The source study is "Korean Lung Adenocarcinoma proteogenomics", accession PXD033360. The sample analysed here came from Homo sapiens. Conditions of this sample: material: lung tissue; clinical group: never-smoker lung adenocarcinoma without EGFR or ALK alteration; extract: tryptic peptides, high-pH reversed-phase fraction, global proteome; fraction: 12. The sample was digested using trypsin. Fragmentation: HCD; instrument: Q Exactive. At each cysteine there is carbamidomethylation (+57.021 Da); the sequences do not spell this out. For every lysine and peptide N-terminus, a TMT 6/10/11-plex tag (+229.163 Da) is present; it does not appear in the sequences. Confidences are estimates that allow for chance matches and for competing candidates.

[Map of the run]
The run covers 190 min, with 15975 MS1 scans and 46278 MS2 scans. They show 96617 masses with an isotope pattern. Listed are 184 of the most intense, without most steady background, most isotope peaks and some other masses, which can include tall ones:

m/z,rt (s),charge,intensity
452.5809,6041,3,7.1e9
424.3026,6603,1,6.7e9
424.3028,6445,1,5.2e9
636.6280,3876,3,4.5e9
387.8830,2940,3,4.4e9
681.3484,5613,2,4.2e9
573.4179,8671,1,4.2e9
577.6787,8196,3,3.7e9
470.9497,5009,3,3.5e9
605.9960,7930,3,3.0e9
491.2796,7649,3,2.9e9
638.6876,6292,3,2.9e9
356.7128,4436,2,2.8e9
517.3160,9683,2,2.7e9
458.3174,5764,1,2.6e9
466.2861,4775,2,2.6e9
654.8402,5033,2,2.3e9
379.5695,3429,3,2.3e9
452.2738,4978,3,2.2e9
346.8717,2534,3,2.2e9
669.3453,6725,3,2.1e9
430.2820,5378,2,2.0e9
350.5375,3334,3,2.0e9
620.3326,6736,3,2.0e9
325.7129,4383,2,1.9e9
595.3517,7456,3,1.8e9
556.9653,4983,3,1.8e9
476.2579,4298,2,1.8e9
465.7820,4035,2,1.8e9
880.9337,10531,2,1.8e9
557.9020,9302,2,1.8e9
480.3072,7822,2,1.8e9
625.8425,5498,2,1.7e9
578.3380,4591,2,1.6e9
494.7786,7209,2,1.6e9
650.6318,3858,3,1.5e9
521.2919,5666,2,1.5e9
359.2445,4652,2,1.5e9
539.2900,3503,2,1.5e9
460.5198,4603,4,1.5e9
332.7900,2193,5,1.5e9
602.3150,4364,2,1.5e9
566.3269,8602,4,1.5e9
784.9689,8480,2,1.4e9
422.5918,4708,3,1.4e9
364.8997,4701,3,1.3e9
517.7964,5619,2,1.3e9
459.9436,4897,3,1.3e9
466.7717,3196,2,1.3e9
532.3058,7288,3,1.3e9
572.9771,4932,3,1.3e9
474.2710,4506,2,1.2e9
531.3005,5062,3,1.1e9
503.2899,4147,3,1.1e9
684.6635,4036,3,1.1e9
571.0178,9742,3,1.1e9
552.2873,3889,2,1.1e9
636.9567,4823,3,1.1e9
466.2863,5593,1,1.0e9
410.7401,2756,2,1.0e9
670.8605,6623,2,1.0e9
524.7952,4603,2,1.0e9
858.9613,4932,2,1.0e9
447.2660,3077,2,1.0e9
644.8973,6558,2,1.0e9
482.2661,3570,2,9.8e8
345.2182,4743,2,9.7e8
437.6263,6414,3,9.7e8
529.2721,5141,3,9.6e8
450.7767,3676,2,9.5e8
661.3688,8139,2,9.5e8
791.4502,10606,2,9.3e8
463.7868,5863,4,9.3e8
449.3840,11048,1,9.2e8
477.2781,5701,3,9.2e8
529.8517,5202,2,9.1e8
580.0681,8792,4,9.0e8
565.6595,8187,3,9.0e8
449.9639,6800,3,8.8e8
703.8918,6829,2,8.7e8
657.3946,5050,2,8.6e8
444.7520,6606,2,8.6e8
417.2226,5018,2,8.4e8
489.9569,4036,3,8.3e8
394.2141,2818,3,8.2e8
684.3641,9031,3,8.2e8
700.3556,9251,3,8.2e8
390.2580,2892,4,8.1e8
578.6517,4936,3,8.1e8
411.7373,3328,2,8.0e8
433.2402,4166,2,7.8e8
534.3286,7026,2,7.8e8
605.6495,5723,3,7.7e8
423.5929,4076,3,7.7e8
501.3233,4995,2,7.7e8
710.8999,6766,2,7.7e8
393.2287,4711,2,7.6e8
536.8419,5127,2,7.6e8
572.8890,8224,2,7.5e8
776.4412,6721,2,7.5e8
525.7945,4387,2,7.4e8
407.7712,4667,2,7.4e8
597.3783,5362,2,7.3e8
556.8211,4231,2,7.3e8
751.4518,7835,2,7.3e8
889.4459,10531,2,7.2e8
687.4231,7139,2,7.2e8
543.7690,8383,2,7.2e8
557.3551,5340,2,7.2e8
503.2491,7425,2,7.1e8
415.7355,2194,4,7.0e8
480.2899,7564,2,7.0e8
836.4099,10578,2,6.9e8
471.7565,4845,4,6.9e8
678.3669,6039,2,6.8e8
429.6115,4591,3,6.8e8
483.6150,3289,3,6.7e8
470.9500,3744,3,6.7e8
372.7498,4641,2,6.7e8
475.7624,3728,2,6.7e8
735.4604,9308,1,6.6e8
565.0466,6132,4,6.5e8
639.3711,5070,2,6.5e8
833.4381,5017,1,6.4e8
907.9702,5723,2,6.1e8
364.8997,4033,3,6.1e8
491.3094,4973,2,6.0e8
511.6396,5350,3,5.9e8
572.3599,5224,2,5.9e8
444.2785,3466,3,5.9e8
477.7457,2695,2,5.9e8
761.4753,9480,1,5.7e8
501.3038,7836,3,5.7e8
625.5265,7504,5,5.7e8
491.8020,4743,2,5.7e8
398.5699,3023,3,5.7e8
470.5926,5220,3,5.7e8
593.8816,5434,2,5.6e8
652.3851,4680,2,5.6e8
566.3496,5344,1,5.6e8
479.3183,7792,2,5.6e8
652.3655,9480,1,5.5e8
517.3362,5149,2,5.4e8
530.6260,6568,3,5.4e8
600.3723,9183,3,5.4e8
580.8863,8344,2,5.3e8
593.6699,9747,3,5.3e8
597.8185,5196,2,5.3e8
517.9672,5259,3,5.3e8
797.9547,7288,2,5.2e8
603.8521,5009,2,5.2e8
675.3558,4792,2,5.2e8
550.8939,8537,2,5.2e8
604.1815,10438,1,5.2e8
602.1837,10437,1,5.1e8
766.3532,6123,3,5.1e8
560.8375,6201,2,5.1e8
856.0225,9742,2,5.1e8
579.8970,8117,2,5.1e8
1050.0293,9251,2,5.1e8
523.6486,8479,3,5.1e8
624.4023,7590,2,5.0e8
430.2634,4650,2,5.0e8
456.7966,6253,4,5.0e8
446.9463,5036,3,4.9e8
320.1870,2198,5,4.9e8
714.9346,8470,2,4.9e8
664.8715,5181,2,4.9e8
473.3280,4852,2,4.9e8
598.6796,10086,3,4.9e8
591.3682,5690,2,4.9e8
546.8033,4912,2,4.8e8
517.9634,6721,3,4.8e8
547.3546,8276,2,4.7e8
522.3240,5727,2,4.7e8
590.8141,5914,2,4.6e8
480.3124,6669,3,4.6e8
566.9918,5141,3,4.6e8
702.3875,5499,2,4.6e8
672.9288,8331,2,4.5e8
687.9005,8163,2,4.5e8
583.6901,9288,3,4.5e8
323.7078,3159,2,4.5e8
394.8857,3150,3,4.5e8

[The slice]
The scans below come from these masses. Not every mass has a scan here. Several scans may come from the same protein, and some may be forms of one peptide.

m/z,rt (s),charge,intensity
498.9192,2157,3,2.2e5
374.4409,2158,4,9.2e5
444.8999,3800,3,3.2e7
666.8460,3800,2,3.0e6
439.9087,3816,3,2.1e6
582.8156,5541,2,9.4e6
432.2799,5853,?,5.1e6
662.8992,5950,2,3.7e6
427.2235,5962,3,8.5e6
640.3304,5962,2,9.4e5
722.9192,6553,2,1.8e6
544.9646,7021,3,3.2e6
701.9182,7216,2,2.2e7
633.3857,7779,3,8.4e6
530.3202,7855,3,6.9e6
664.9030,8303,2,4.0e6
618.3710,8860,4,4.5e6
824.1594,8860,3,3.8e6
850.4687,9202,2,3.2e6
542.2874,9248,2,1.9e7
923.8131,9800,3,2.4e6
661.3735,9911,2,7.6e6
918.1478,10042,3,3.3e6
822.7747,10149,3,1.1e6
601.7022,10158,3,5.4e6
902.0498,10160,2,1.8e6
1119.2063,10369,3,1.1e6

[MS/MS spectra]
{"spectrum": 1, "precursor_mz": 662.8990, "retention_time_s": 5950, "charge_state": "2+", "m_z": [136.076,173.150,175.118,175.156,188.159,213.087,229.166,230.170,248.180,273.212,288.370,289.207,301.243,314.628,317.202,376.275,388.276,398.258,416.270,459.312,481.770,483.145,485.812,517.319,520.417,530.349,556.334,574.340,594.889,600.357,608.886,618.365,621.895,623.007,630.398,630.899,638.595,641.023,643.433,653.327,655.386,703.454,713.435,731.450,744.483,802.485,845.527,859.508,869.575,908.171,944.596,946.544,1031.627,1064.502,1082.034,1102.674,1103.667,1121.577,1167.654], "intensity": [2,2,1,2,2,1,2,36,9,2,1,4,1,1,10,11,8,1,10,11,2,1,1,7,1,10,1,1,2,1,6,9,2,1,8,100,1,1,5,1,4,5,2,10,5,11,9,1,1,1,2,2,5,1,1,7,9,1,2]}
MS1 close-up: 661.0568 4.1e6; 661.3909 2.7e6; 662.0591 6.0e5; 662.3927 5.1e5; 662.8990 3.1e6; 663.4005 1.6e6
Marked peaks: 630.899 [prec-CH4SO++], 230.170 [tag ion], 459.312 [y2-CH4SO+], 802.485 [b6+], 376.275 [y1+], 317.202 [b1+], 731.450 [b5+], 530.349 [y3-CH4SO+], 416.270 [b2+], 618.365 [b4+], 845.527 [y6-CH4SO+], 388.276 [a2+], 517.319 [b3+], 744.483 [y5-CH4SO+], 643.433 [y4-CH4SO+], 703.454 [a5+], 289.207 [a1+], 713.435 [b5-H2O+], 944.596 [y7-CH4SO+], 600.357 [b4-H2O+], 398.258 [b2-H2O+]
Likeliest peptide: SVTTLAM(ox)K
Confidence: 0.99
Source protein: Protein-arginine deiminase type-4 (PADI4, Q9UM07)

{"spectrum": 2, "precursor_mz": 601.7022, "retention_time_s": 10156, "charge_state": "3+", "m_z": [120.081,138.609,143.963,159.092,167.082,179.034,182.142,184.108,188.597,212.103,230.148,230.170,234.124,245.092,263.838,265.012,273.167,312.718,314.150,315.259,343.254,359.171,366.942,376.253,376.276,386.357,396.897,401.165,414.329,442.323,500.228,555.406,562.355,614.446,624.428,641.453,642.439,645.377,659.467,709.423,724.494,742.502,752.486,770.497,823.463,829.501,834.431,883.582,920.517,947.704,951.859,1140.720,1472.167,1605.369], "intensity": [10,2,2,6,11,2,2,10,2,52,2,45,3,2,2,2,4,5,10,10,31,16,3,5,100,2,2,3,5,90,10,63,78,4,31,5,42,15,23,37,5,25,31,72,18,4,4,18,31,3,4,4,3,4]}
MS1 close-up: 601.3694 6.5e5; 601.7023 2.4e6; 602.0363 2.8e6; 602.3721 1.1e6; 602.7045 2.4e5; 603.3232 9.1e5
Marked peaks: 376.276 [y1+], 442.323 [b2+], 562.355 [y2+], 770.497 [b5+], 555.406 [b3+], 212.103 [int PN], 230.170 [tag ion], 642.439 [b4+], 709.423 [y3+], 920.517 [y5+], 624.428 [b4-H2O+], 343.254 [b1+], 752.486 [b5-H2O+], 742.502 [a5+], 823.463 [y4+], 883.582 [b6+], 359.171 [int PNF], 120.081 [F immonium], 184.108 [int PN-CO], 315.259 [a1+], 159.092 [W immonium], 414.329 [a2+], 614.446 [a4+], 273.167 [y2-NH3++]
Likeliest peptide: LVLSQLPNFWK
Confidence: 0.99
Source protein: Exocyst complex component 2 (EXOC2, Q96KP1)

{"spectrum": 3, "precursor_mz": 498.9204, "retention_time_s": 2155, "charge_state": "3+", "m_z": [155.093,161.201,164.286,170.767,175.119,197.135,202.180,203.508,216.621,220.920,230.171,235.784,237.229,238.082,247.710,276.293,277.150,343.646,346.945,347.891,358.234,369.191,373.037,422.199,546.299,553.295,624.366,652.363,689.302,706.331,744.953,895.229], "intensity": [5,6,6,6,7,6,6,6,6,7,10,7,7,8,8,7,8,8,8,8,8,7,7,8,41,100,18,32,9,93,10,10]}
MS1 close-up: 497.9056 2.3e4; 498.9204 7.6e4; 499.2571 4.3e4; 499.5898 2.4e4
Marked peaks: 553.295 [b3+], 706.331 [y6+], 546.299 [y5+], 652.363 [b4+], 624.366 [a4+], 230.171 [tag ion], 689.302 [y6-NH3+], 422.199 [y7++], 277.150 [b3++], 175.119 [y1+]
Likeliest peptide: HGEVHCGTNVR
Confidence: 0.95
Source protein: Protein-arginine deiminase type-4 (PADI4, Q9UM07)

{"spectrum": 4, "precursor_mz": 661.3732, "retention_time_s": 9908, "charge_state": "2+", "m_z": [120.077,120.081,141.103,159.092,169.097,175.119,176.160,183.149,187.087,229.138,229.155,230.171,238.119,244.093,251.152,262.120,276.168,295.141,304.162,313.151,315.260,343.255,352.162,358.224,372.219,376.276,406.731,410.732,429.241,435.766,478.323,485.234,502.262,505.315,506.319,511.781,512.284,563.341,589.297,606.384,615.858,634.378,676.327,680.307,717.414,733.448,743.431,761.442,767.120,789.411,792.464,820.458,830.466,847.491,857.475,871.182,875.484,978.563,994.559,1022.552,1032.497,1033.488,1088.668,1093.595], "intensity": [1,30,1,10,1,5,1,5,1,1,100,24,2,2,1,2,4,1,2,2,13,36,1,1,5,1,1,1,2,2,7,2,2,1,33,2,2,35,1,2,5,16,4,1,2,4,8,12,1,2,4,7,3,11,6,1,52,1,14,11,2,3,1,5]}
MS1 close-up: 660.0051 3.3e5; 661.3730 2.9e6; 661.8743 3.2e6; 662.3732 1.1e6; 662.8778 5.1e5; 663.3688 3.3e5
Marked peaks: 229.155 [y2+], 875.484 [b6+], 343.255 [b1+], 563.341 [b3+], 506.319 [b2+], 120.081 [F immonium], 230.171 [tag ion], 994.559 [a7+], 315.260 [a1+], 761.442 [b5+], 1022.552 [b7+], 847.491 [a6+], 743.431 [b5-H2O+], 478.323 [a2+], 857.475 [b6-H2O+], 1093.595 [b8+], 733.448 [a5+], 313.151 [int PTN], 262.120 [int NF], 169.097 [int AP], 295.141 [int PTN-H2O], 141.103 [int AP-CO]
Likeliest peptide: LYGPTNFAPI
Confidence: 0.99
Source protein: Copine-1 (CPNE1, Q99829)

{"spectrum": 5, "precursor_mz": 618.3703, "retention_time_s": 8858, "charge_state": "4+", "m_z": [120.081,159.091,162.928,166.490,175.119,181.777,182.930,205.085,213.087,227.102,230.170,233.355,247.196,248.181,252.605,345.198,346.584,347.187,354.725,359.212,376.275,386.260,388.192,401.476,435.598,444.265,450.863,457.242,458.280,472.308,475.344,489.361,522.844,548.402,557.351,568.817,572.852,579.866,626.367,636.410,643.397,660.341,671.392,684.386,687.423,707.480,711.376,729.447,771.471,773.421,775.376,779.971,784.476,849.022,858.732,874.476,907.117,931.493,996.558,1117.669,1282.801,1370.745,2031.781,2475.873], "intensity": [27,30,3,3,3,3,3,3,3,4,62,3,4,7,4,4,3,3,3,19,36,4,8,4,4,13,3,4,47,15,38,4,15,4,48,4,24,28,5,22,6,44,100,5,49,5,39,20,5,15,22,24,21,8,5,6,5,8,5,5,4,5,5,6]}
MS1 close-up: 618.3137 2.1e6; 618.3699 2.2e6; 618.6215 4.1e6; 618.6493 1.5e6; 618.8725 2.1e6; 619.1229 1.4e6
Marked peaks: 671.392 [b4+], 230.170 [tag ion], 687.423 [y4+], 557.351 [b3+], 458.280 [b2+], 475.344 [y2+], 376.275 [y1+], 159.091 [W immonium], 579.866 [y6++], 779.971 [y9++], 636.410 [y7++], 784.476 [b5+], 729.447 [y8++], 359.212 [b1+], 472.308 [int NK], 522.844 [y5++], 643.397 [a4+], 996.558 [b7-NH3+], 771.471 [int WINK], 684.386 [int NKPD], 457.242 [int NIQT], 213.087 [int PD]
Likeliest peptide: EVVNIQTWINKPDVK
Confidence: 0.99
Source protein: TBC1 domain family member 23 (TBC1D23, Q9NUY8)

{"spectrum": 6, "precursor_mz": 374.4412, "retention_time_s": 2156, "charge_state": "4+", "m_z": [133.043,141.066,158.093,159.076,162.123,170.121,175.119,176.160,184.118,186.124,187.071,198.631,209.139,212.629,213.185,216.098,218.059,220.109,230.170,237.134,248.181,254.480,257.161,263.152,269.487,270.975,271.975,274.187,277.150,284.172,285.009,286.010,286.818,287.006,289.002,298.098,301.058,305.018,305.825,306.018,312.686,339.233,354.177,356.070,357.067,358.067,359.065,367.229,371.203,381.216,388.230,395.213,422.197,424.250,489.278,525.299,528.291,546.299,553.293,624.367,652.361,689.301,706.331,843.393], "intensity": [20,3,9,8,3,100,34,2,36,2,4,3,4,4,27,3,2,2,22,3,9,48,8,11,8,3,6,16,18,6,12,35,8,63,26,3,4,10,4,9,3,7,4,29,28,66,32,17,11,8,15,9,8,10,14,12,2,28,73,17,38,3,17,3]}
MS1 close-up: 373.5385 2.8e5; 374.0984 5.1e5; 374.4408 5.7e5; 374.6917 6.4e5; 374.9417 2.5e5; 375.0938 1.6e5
Same neutral mass as scan 3, at another charge and at about the same time. The peaks in common include that scan's b3+, b3++, b4+, y1+, y5+, y6+ and y7++.
Marked peaks: 553.293 [b3+], 652.361 [b4+], 184.118 [b1++], 175.119 [y1+], 546.299 [y5+], 230.170 [tag ion], 133.043 [C(cam) immonium], 277.150 [b3++], 367.229 [b1+], 706.331 [y6+], 624.367 [a4+], 274.187 [y2+], 388.230 [y3+], 489.278 [y4+], 525.299 [a3+], 371.203 [y3-NH3+], 424.250 [b2+], 158.093 [y1-NH3+], 395.213 [b5++], 422.197 [y7++], 257.161 [y2-NH3+], 339.233 [a1+], 212.629 [b2++], 689.301 [y6-NH3+], 843.393 [y7+], 528.291 [y5-H2O+]
Likeliest peptide: HGEVHCGTNVR
Confidence: 0.99
Source protein: Protein-arginine deiminase type-4 (PADI4, Q9UM07)

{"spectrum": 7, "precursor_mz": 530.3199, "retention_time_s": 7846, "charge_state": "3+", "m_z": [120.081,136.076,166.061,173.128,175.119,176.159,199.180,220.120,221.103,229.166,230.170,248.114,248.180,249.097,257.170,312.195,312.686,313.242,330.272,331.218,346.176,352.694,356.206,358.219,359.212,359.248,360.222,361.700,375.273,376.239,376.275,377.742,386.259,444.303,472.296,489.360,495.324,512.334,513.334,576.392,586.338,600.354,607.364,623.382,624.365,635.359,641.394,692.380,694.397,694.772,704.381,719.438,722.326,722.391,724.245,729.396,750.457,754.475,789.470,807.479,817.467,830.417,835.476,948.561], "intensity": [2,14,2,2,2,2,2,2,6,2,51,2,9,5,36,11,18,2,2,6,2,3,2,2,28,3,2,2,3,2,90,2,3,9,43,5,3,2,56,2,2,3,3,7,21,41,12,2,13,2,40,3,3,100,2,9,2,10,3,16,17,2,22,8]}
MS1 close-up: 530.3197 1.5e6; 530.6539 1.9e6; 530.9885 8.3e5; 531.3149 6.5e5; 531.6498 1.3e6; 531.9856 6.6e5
Marked peaks: 722.391 [b4+], 376.275 [y1+], 513.334 [y2+], 230.170 [tag ion], 472.296 [b2+], 635.359 [b3+], 704.381 [b4-H2O+], 257.170 [y2++], 359.212 [b1+], 835.476 [b5+], 624.365 [y3-NH3+], 312.686 [y3-NH3++], 817.467 [b5-H2O+], 807.479 [a5+], 136.076 [Y immonium], 694.397 [a4+], 641.394 [y3+], 754.475 [y4+], 444.303 [a2+], 948.561 [b6+], 623.382 [y3-H2O+], 331.218 [a1+], 495.324 [y2-H2O+], 607.364 [a3+], 359.248 [y1-NH3+], 377.742 [y4++]
Likeliest peptide: ELYSILQHK
Confidence: 0.99
Source protein: Glycerol-3-phosphate dehydrogenase [NAD(+)], cytoplasmic (GPD1, P21695)

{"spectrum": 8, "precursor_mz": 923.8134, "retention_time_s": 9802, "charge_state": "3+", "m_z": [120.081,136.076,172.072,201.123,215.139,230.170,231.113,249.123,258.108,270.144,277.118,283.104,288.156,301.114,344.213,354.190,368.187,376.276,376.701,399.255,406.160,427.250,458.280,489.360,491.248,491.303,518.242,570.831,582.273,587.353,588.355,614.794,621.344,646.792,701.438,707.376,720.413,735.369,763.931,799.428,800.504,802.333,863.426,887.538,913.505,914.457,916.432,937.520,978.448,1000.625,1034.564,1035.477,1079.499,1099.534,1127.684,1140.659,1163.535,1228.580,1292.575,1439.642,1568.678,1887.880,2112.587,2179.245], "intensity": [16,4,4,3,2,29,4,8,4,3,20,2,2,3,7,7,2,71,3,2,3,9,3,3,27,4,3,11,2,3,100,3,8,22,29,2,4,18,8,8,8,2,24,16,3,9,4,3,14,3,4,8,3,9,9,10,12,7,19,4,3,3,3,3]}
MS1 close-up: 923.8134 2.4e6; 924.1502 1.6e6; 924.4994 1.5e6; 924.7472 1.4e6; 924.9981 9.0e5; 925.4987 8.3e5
Marked peaks: 588.355 [y3+], 376.276 [y1+], 701.438 [y4+], 230.170 [tag ion], 491.248 [b2+], 863.426 [b5+], 277.118 [int EF], 1292.575 [b9+], 735.369 [b4+], 887.538 [y6+], 120.081 [F immonium], 978.448 [b6+], 1163.535 [b8+], 1099.534 [b8-CH4SO+], 914.457 [b6-CH4SO+], 427.250 [b2-CH4SO+], 1035.477 [b7+], 249.123 [int EF-CO], 800.504 [y5+], 799.428 [b5-CH4SO+], 1228.580 [b9-CH4SO+], 344.213 [b1+], 258.108 [int QE], 491.303 [y2+], 1439.642 [b10+], 301.114 [int QDG], 201.123 [int LS], 1568.678 [b11+], 406.160 [int EFE], 270.144 [int SIS-H2O], 1000.625 [y7+], 288.156 [int SIS], 707.376 [a4+]
Likeliest peptide: NM(ox)PFQDGQEFELSISVLPDK via the M+1 peak
Confidence: 0.99
Source protein: Galectin-10 (CLC, Q05315)

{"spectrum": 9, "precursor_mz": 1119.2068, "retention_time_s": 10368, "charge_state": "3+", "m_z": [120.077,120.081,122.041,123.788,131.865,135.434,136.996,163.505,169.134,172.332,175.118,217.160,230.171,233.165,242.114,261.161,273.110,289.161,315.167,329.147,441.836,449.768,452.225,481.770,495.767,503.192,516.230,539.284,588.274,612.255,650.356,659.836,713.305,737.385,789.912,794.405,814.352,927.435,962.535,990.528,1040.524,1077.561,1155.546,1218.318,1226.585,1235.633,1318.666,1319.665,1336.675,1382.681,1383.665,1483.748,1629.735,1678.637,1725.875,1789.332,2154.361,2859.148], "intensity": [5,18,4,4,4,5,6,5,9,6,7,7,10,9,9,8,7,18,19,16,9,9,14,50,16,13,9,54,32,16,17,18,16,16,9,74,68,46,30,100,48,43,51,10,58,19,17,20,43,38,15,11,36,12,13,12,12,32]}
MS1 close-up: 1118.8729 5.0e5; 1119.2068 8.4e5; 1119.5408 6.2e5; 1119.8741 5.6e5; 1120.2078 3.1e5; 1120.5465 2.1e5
Marked peaks: 990.528 [b7+], 794.405 [b5+], 814.352 [y7+], 1226.585 [y11+], 1155.546 [y10+], 1040.524 [y9+], 927.435 [y8+], 1077.561 [b8+], 1336.675 [b11+], 1382.681 [y13+], 1629.735 [y15+], 962.535 [a7+], 1319.665 [b11-H2O+ isotope], 1235.633 [b10+], 120.081 [F immonium], 289.161 [y3+], 650.356 [b3+], 1318.666 [b11-H2O+], 612.255 [y5+], 737.385 [b4+], 713.305 [y6+], 452.225 [y4+], 1725.875 [b14+], 1483.748 [b12+], 230.171 [tag ion], 233.165 [int FL-CO], 242.114 [int SGP], 261.161 [int FL], 175.118 [y1+]
Likeliest peptide: LFCSGPVSSATFLESCGVADLITTCYGGR via the M+1 peak
Confidence: 0.99
Source protein: Glycerol-3-phosphate dehydrogenase [NAD(+)], cytoplasmic (GPD1, P21695)

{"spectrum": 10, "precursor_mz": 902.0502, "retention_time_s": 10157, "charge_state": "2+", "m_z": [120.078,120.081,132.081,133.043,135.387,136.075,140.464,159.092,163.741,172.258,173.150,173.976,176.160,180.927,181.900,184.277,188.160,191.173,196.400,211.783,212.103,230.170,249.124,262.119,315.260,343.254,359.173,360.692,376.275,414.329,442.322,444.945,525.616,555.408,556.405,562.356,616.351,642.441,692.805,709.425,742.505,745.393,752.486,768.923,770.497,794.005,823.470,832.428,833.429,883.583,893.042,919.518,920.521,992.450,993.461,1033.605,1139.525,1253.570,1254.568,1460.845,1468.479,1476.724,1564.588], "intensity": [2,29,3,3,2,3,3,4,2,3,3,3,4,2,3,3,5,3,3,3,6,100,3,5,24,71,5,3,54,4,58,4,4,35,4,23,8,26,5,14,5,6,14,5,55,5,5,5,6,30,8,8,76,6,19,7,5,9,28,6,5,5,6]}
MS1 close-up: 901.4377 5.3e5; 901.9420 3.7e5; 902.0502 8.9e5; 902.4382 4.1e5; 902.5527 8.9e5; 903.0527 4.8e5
The same neutral mass as scan 2, at another charge and at about the same time. Shared peaks include scan 2's b4+, b5+, b6+, y1+, y2+, y3+, y4+ and y5+.
Marked peaks: 230.170 [tag ion], 920.521 [y5+], 343.254 [b1+], 442.322 [b2+], 770.497 [b5+], 376.275 [y1+], 555.408 [b3+], 883.583 [b6+], 120.081 [F immonium], 642.441 [b4+], 315.260 [a1+], 562.356 [y2+], 709.425 [y3+], 752.486 [b5-H2O+], 893.042 [prec-H2O++], 1033.605 [y6+], 1460.845 [y10+], 212.103 [int PN], 742.505 [a5+], 823.470 [y4+], 359.173 [int PNF], 262.119 [int NF], 414.329 [a2+], 159.092 [W immonium]
Likeliest peptide: LVLSQLPNFWK
Confidence: 0.99
Source protein: Exocyst complex component 2 (EXOC2, Q96KP1)

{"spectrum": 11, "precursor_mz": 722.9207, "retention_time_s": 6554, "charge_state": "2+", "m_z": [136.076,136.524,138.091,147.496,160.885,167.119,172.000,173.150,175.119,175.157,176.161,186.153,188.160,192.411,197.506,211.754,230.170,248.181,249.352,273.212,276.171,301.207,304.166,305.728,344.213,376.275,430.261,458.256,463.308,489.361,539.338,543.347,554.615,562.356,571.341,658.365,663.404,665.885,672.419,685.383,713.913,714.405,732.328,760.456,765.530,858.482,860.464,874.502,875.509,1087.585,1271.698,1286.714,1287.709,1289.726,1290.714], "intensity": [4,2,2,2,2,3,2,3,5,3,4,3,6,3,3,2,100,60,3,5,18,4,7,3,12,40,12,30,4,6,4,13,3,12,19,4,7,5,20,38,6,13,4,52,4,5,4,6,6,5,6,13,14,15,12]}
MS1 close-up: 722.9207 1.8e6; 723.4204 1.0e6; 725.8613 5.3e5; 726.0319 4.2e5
Marked peaks: 230.170 [tag ion], 760.456 [y4+], 376.275 [y1+], 685.383 [b4+], 458.256 [b2+], 571.341 [b3+], 714.405 [prec-NH3++], 543.347 [a3+], 344.213 [b1+], 562.356 [y2+], 430.261 [a2+], 663.404 [y3+], 713.913 [prec-H2O++], 875.509 [y5+ isotope], 874.502 [y5+]
Likeliest peptide: NNLNPTWK
Confidence: 0.99
Source protein: Copine-1 (CPNE1, Q99829)

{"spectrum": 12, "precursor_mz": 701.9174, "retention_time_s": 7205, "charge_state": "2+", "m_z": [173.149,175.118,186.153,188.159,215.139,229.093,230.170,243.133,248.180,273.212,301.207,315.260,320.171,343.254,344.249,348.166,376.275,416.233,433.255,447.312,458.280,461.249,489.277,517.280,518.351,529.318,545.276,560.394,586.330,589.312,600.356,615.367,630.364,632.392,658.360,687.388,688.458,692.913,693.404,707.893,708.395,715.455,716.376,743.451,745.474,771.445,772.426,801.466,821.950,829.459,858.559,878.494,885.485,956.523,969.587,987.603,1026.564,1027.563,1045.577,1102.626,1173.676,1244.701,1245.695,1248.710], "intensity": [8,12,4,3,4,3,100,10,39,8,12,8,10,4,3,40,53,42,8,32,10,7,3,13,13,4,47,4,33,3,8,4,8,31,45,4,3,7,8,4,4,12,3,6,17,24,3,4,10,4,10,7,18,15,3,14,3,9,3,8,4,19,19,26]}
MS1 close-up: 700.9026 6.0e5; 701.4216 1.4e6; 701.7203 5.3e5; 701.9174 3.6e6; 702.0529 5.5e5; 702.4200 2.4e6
Marked peaks: 230.170 [tag ion], 376.275 [y1+], 545.276 [b3+], 658.360 [b4+], 416.233 [b2+], 447.312 [y2+], 632.392 [y4+], 771.445 [b5+], 885.485 [b6+], 745.474 [y5+], 956.523 [b7+], 987.603 [y7+], 517.280 [a3+], 518.351 [y3+], 301.207 [b1+], 858.559 [y6+], 243.133 [int EL], 1027.563 [b8+], 630.364 [a4+], 1102.626 [y8+], 693.404 [prec-NH3++], 273.212 [a1+], 692.913 [prec-H2O++], 743.451 [a5+], 215.139 [int EL-CO], 615.367 [y4-NH3+], 969.587 [y7-H2O+]
Likeliest peptide: ADELINAAK
Confidence: 0.99
Source protein: Small ribosomal subunit protein uS7 (RPS5, P46782)

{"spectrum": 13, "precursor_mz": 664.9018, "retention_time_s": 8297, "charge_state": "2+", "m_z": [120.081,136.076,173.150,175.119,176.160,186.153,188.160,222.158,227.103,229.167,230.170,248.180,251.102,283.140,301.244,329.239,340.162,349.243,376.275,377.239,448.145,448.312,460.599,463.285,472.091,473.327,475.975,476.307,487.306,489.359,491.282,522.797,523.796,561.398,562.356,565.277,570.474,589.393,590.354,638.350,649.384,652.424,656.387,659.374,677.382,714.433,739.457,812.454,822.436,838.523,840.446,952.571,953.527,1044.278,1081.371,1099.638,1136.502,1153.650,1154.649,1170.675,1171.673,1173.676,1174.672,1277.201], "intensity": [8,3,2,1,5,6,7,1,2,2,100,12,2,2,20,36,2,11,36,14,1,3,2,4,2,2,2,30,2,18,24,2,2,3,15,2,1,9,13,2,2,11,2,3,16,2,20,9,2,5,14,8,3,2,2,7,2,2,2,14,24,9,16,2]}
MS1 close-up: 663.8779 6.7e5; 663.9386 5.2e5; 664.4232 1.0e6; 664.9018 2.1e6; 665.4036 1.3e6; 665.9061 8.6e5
Marked peaks: 230.170 [tag ion], 376.275 [y1+], 491.282 [b2+], 739.457 [y4+], 489.359 [y2+], 677.382 [b4+], 562.356 [a3+], 377.239 [b1+], 840.446 [b5+], 590.354 [b3+], 349.243 [a1+], 652.424 [y3+], 812.454 [a5+], 120.081 [F immonium], 952.571 [y6+], 838.523 [y5+], 463.285 [a2+], 136.076 [Y immonium], 953.527 [b6+], 659.374 [b4-H2O+], 822.436 [b5-H2O+], 656.387 [prec-NH3++], 649.384 [a4+]
Likeliest peptide: FNVSYLK
Confidence: 0.99
Source protein: Galectin-10 (CLC, Q05315)

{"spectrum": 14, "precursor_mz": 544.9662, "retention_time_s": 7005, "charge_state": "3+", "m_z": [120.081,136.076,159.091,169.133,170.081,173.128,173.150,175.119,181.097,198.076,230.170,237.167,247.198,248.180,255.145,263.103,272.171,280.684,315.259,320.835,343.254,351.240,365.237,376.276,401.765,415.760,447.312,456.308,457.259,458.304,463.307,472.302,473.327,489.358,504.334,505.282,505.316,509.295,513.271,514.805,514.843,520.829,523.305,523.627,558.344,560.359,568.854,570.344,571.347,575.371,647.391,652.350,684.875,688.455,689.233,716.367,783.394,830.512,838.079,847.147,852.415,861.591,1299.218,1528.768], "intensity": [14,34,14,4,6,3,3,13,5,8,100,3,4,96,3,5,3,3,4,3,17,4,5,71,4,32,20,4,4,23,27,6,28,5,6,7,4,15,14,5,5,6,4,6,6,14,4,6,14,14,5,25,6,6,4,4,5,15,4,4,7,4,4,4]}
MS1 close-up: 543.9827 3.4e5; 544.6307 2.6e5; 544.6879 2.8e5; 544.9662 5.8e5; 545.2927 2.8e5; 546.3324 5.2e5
Marked peaks: 230.170 [tag ion], 376.276 [y1+], 463.307 [y2+], 652.350 [b4+], 120.081 [F immonium], 560.359 [y3+], 505.282 [b3+], 647.391 [y4+], 272.171 [y3-NH3++], 280.684 [y3++]
Likeliest peptide: STSFM(ox)SVSPSK via the M+1 peak
Confidence: 0.90
Source protein: DEP domain-containing mTOR-interacting protein (DEPTOR, Q8TB45)

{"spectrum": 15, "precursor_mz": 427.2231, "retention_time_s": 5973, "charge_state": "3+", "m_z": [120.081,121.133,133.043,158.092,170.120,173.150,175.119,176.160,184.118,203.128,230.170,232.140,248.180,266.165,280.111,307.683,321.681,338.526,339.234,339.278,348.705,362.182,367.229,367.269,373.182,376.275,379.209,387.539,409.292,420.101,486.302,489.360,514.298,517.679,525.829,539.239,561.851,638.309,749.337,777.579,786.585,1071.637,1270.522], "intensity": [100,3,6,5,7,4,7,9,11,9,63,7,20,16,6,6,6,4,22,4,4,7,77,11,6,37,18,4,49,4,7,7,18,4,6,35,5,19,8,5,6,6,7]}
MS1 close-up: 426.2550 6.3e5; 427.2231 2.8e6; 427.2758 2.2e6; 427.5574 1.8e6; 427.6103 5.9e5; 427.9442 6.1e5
Marked peaks: 120.081 [F immonium], 367.229 [b1+], 230.170 [tag ion], 539.239 [y4+], 339.234 [a1+], 638.309 [y5+], 514.298 [b2+], 379.209 [y3+], 184.118 [b1++], 749.337 [y6-NH3+], 486.302 [a2+], 362.182 [y3-NH3+], 232.140 [y2+], 175.119 [y1+], 321.681 [b3++], 133.043 [C(cam) immonium], 158.092 [y1-NH3+]
Likeliest peptide: HFQVCFGR
Confidence: 0.99
Source protein: Galectin-10 (CLC, Q05315)

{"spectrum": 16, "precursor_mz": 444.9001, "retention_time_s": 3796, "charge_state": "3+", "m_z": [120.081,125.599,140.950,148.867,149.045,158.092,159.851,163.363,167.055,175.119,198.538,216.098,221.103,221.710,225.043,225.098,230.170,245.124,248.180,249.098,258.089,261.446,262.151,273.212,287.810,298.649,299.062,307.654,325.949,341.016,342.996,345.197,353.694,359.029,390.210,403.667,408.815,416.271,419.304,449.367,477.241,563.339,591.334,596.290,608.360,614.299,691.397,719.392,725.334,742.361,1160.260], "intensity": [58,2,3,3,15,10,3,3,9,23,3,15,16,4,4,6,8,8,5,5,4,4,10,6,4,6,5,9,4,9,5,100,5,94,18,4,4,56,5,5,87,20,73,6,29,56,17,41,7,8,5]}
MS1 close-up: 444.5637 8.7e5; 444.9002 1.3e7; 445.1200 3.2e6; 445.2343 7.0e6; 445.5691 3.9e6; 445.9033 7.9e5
Marked peaks: 345.197 [b1+], 477.241 [y4+], 591.334 [b3+], 120.081 [F immonium], 416.271 [a2+], 614.299 [y5+], 719.392 [b4+], 175.119 [y1+], 563.339 [a3+], 390.210 [y3+], 691.397 [a4+], 216.098 [int SQ], 158.092 [y1-NH3+], 262.151 [y2+], 307.654 [y5++], 245.124 [y2-NH3+], 230.170 [tag ion], 742.361 [y6+], 725.334 [y6-NH3+], 596.290 [y5-H2O+], 298.649 [y5-H2O++], 225.098 [int HS]
Likeliest peptide: DVFQHSQSR
Confidence: 0.99
Source protein: Constitutive coactivator of PPAR-gamma-like protein 1 (FAM120A, Q9NZB2)

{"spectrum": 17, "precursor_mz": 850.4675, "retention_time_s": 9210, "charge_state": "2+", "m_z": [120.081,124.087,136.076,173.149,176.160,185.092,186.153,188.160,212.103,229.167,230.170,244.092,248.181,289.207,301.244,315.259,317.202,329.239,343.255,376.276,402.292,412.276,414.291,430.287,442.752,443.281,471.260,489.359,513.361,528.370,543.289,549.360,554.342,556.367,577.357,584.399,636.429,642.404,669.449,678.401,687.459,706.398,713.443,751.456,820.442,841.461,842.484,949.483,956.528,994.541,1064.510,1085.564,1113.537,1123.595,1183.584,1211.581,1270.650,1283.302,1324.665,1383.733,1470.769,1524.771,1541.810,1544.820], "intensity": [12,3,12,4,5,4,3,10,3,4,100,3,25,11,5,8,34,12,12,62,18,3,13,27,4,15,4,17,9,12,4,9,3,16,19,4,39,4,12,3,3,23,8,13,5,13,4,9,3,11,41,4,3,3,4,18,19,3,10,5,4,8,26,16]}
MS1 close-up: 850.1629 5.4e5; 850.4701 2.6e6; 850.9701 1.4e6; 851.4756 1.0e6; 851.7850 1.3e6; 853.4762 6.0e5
Marked peaks: 230.170 [tag ion], 376.276 [y1+], 1064.510 [b7+], 636.429 [y3+], 317.202 [b1+], 430.287 [b2+], 706.398 [b4+], 1270.650 [y8+], 577.357 [b3+], 1211.581 [b8+], 402.292 [a2+], 489.359 [y2+], 751.456 [y4+], 841.461 [prec-H2O++], 120.081 [F immonium], 289.207 [a1+], 994.541 [y6+], 1324.665 [b9+], 949.483 [b6+], 549.360 [a3+], 820.442 [b5+], 1383.733 [y9+], 1183.584 [a8+], 412.276 [b2-H2O+], 678.401 [a4+], 244.092 [int EN]
Likeliest peptide: SIFENEDFLK
Confidence: 0.99
Source protein: Protein-arginine deiminase type-4 (PADI4, Q9UM07)

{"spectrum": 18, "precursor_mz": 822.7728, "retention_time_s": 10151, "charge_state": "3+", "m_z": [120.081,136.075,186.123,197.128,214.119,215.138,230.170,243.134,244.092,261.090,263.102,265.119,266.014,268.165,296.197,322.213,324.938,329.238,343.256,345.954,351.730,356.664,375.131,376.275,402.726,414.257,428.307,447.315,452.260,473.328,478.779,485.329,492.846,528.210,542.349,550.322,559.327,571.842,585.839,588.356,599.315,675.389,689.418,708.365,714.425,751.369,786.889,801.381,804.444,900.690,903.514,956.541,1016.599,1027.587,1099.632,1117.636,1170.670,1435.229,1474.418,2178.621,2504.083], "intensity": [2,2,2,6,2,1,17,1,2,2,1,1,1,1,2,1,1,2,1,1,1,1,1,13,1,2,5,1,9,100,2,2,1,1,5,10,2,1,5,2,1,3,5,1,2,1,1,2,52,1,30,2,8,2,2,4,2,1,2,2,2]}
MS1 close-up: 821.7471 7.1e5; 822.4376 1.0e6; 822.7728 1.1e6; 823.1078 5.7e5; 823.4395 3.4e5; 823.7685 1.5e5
Marked peaks: 473.328 [y2+], 804.444 [b6+], 903.514 [b7+], 230.170 [tag ion], 376.275 [y1+], 1016.599 [b8+], 197.128 [int LT-H2O], 689.418 [b5+], 542.349 [b4+], 428.307 [b2+], 1117.636 [b9+], 675.389 [y4+], 329.238 [b1+], 588.356 [y3+], 120.081 [F immonium], 261.090 [int ME], 1099.632 [b9-H2O+], 186.123 [int NV-CO], 1170.670 [b10-H2O+], 214.119 [int NV], 485.329 [b3+], 244.092 [int EN], 263.102 [int FD], 375.131 [int MEN], 215.138 [int LT]
Likeliest peptide: VVGGFDVLTAMENVESDPK via the M+1 peak
Confidence: 0.80
Also possible: VVGGFDVLTAMENEVSDPK via the M+1 peak 0.15
Source protein: RING-type E3 ubiquitin-protein ligase PPIL2 (PPIL2, Q13356), if the peptide is right

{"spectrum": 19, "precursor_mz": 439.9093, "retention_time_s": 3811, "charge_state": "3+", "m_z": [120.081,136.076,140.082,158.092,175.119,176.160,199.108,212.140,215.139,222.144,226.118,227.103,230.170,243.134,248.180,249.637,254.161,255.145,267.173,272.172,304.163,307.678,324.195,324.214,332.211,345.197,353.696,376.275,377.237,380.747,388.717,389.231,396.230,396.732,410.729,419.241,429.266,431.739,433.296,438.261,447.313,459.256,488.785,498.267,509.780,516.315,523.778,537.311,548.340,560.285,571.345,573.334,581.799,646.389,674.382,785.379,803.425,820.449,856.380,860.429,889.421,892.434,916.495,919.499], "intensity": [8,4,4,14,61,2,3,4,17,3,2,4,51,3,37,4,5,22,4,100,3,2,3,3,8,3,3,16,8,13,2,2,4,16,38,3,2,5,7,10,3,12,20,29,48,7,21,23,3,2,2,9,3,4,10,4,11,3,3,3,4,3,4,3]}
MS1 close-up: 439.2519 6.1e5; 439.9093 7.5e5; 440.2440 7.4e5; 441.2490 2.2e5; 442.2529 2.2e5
Marked peaks: 272.172 [y2+], 175.119 [y1+], 230.170 [tag ion], 410.729 [b5++], 498.267 [y4+], 255.145 [y2-NH3+], 523.778 [b7++], 158.092 [y1-NH3+], 459.256 [b6++], 803.425 [b5-NH3+], 674.382 [b4-NH3+], 573.334 [b3-NH3+], 377.237 [b1+], 120.081 [F immonium], 516.315 [b2-NH3+], 254.161 [y2-H2O+], 227.103 [int EP], 249.637 [y4++], 785.379 [y7+], 267.173 [b2++], 199.108 [int EP-CO], 820.449 [b5+]
Likeliest peptide: FRGTEPEPR
Confidence: 0.99
Source protein: 3-mercaptopyruvate sulfurtransferase (MPST, P25325)

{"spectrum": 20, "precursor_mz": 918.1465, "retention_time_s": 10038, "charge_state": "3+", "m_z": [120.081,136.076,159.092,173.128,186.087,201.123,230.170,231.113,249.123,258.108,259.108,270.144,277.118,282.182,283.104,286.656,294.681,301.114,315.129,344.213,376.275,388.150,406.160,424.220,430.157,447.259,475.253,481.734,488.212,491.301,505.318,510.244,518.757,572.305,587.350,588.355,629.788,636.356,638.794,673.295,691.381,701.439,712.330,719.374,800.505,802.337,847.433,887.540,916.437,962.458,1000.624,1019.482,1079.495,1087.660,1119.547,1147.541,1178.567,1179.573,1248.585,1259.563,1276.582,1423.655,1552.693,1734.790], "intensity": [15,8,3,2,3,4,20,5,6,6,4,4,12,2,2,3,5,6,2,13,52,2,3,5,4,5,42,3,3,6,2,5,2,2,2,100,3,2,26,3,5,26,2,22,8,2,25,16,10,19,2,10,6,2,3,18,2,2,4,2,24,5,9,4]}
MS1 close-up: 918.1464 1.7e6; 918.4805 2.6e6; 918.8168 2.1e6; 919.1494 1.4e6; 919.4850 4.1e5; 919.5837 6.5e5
Marked peaks: 588.355 [y3+], 376.275 [y1+], 475.253 [b2+], 701.439 [y4+], 847.433 [b5+], 1276.582 [b9+], 719.374 [b4+], 230.170 [tag ion], 962.458 [b6+], 1147.541 [b8+], 887.540 [y6+], 120.081 [F immonium], 344.213 [b1+], 277.118 [int EF], 1019.482 [b7+], 1552.693 [b11+], 800.505 [y5+], 249.123 [int EF-CO], 301.114 [int QDG], 258.108 [int QE], 491.301 [y2+], 1423.655 [b10+], 294.681 [y3++], 447.259 [a2+], 691.381 [a4+], 1734.790 [b13-H2O+], 201.123 [int LS], 259.108 [int EF-H2O], 430.157 [int DGQE], 1248.585 [a9+], 186.087 [int GQ], 673.295 [int PFQDGQ], 1119.547 [a8+], 406.160 [int EFE], 488.212 [int PFQD], 572.305 [b3+], 173.128 [int LS-CO], 315.129 [int GQE], 388.150 [int EFE-H2O], 1259.563 [b9-NH3+], 1000.624 [y7+], 1087.660 [y8+]
Likeliest peptide: NMPFQDGQEFELSISVLPDK
Confidence: 0.99
Source protein: Galectin-10 (CLC, Q05315)

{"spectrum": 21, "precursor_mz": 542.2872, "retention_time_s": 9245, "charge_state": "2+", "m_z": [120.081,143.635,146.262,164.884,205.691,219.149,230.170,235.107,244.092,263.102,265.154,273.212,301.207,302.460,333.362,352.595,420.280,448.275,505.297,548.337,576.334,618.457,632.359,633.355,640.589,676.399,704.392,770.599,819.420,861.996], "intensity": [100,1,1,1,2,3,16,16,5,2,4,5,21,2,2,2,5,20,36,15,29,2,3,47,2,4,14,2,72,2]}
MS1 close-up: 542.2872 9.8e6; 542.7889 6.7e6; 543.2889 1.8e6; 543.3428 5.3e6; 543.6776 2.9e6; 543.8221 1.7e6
Marked peaks: 120.081 [F immonium], 819.420 [b7+], 633.355 [b5+], 505.297 [b3+], 576.334 [b4+], 301.207 [b1+], 448.275 [b2+], 230.170 [tag ion], 235.107 [int DF-CO], 548.337 [a4+], 704.392 [b6+], 273.212 [a1+], 244.092 [int GAD], 420.280 [a2+], 265.154 [y2+], 676.399 [a6+], 263.102 [int DF]
Likeliest peptide: AFGAGADFV
Confidence: 0.99
Source protein: GMP reductase 1 (GMPR, P36959) (or a close relative)

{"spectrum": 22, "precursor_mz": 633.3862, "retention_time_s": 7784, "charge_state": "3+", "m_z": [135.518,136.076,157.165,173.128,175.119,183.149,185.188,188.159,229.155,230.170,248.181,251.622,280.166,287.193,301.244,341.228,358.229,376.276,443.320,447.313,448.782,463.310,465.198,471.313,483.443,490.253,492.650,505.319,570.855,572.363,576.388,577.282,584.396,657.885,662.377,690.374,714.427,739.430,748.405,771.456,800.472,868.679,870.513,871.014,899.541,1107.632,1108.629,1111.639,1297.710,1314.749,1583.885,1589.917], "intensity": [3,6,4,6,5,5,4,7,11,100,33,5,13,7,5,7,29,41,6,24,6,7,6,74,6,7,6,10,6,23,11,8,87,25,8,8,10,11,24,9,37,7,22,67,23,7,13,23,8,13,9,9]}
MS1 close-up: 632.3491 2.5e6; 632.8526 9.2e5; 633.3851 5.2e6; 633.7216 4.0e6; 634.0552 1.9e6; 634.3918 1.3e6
Marked peaks: 230.170 [tag ion], 584.396 [b4+], 471.313 [b3+], 376.276 [y1+], 358.229 [b2+], 657.885 [y10++], 748.405 [y5+], 447.313 [y2+], 1314.749 [y10+], 280.166 [y3-NH3++], 714.427 [y11++], 287.193 [b1+], 443.320 [a3+]
Likeliest peptide: GALLPLSIRDGEAK
Confidence: 0.99
Source protein: Exocyst complex component 2 (EXOC2, Q96KP1)

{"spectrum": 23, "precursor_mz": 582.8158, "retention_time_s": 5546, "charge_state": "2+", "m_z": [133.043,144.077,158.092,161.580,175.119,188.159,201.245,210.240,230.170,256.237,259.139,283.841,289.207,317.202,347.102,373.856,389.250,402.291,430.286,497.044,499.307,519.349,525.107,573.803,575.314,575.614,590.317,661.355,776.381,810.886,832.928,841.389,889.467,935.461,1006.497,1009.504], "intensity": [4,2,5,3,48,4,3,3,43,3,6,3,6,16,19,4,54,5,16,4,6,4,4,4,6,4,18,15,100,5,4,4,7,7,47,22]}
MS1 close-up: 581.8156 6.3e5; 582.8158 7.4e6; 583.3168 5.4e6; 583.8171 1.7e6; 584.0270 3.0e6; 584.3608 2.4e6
Marked peaks: 776.381 [b5+], 389.250 [y3+], 175.119 [y1+], 230.170 [tag ion], 347.102 [int CAD], 590.317 [b3+], 317.202 [b1+], 430.286 [b2+], 661.355 [b4+], 889.467 [b6+], 289.207 [a1+], 259.139 [y2-NH3+], 575.314 [y5+], 402.291 [a2+], 158.092 [y1-NH3+], 133.043 [C(cam) immonium]
Likeliest peptide: SLCADITR
Confidence: 0.99
Source protein: Protein-arginine deiminase type-4 (PADI4, Q9UM07)

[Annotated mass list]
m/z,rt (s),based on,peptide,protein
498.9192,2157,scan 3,HGEVHCGTNVR,PADI4
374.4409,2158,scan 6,HGEVHCGTNVR,PADI4
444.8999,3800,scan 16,DVFQHSQSR,FAM120A
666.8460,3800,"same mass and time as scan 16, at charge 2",DVFQHSQSR,FAM120A
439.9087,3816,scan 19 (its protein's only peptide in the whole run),FRGTEPEPR,MPST (rests on one peptide)
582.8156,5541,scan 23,SLCADITR,PADI4
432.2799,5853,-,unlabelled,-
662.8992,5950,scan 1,SVTTLAM(ox)K,PADI4
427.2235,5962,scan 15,HFQVCFGR,CLC
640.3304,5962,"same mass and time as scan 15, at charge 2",HFQVCFGR,CLC
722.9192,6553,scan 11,NNLNPTWK,CPNE1
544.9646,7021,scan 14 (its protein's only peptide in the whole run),STSFM(ox)SVSPSK via the M+1 peak,DEPTOR (rests on one peptide)
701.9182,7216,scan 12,ADELINAAK,RPS5
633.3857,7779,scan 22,GALLPLSIRDGEAK,EXOC2
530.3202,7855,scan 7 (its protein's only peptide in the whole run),ELYSILQHK,GPD1 (rests on one peptide)
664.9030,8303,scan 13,FNVSYLK,CLC
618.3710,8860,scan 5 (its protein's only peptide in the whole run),EVVNIQTWINKPDVK,TBC1D23 (rests on one peptide)
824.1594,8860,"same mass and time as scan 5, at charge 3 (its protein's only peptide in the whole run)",EVVNIQTWINKPDVK,TBC1D23 (rests on one peptide)
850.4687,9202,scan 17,SIFENEDFLK,PADI4
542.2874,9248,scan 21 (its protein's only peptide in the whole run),AFGAGADFV,GMPR (or a close relative) (rests on one peptide)
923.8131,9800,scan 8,NM(ox)PFQDGQEFELSISVLPDK via the M+1 peak,CLC
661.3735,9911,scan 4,LYGPTNFAPI,CPNE1
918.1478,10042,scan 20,NMPFQDGQEFELSISVLPDK,CLC
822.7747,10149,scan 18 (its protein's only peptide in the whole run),VVGGFDVLTAMENVESDPK via the M+1 peak (uncertain),"PPIL2, if the peptide is right (rests on one peptide)"
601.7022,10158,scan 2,LVLSQLPNFWK,EXOC2
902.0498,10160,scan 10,LVLSQLPNFWK,EXOC2
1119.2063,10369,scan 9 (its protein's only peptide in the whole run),LFCSGPVSSATFLESCGVADLITTCYGGR via the M+1 peak,GPD1 (rests on one peptide)

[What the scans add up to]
- Scans 1, 3, 6, 17 and 23: 4 peptides of Protein-arginine deiminase type-4 (PADI4, Q9UM07). These scans cover residues 116-123, 312-329 and 640-650 of its 663 residues.
- Scans 2, 10 and 22: 2 peptides of Exocyst complex component 2 (EXOC2, Q96KP1). These scans cover residues 458-468 and 519-532 of its 924 residues.
- Scans 4 and 11: 2 peptides of Copine-1 (CPNE1, Q99829). These scans cover residues 183-190 and 385-394 of its 537 residues.
- Scans 7 and 9: 2 peptides of Glycerol-3-phosphate dehydrogenase [NAD(+)], cytoplasmic (GPD1, P21695). These scans cover residues 241-269 and 305-313 of its 349 residues.
- Scans 8, 13, 15 and 20: 3 peptides of Galectin-10 (CLC, Q05315). These scans cover residues 53-60, 80-99 and 135-141 of its 142 residues.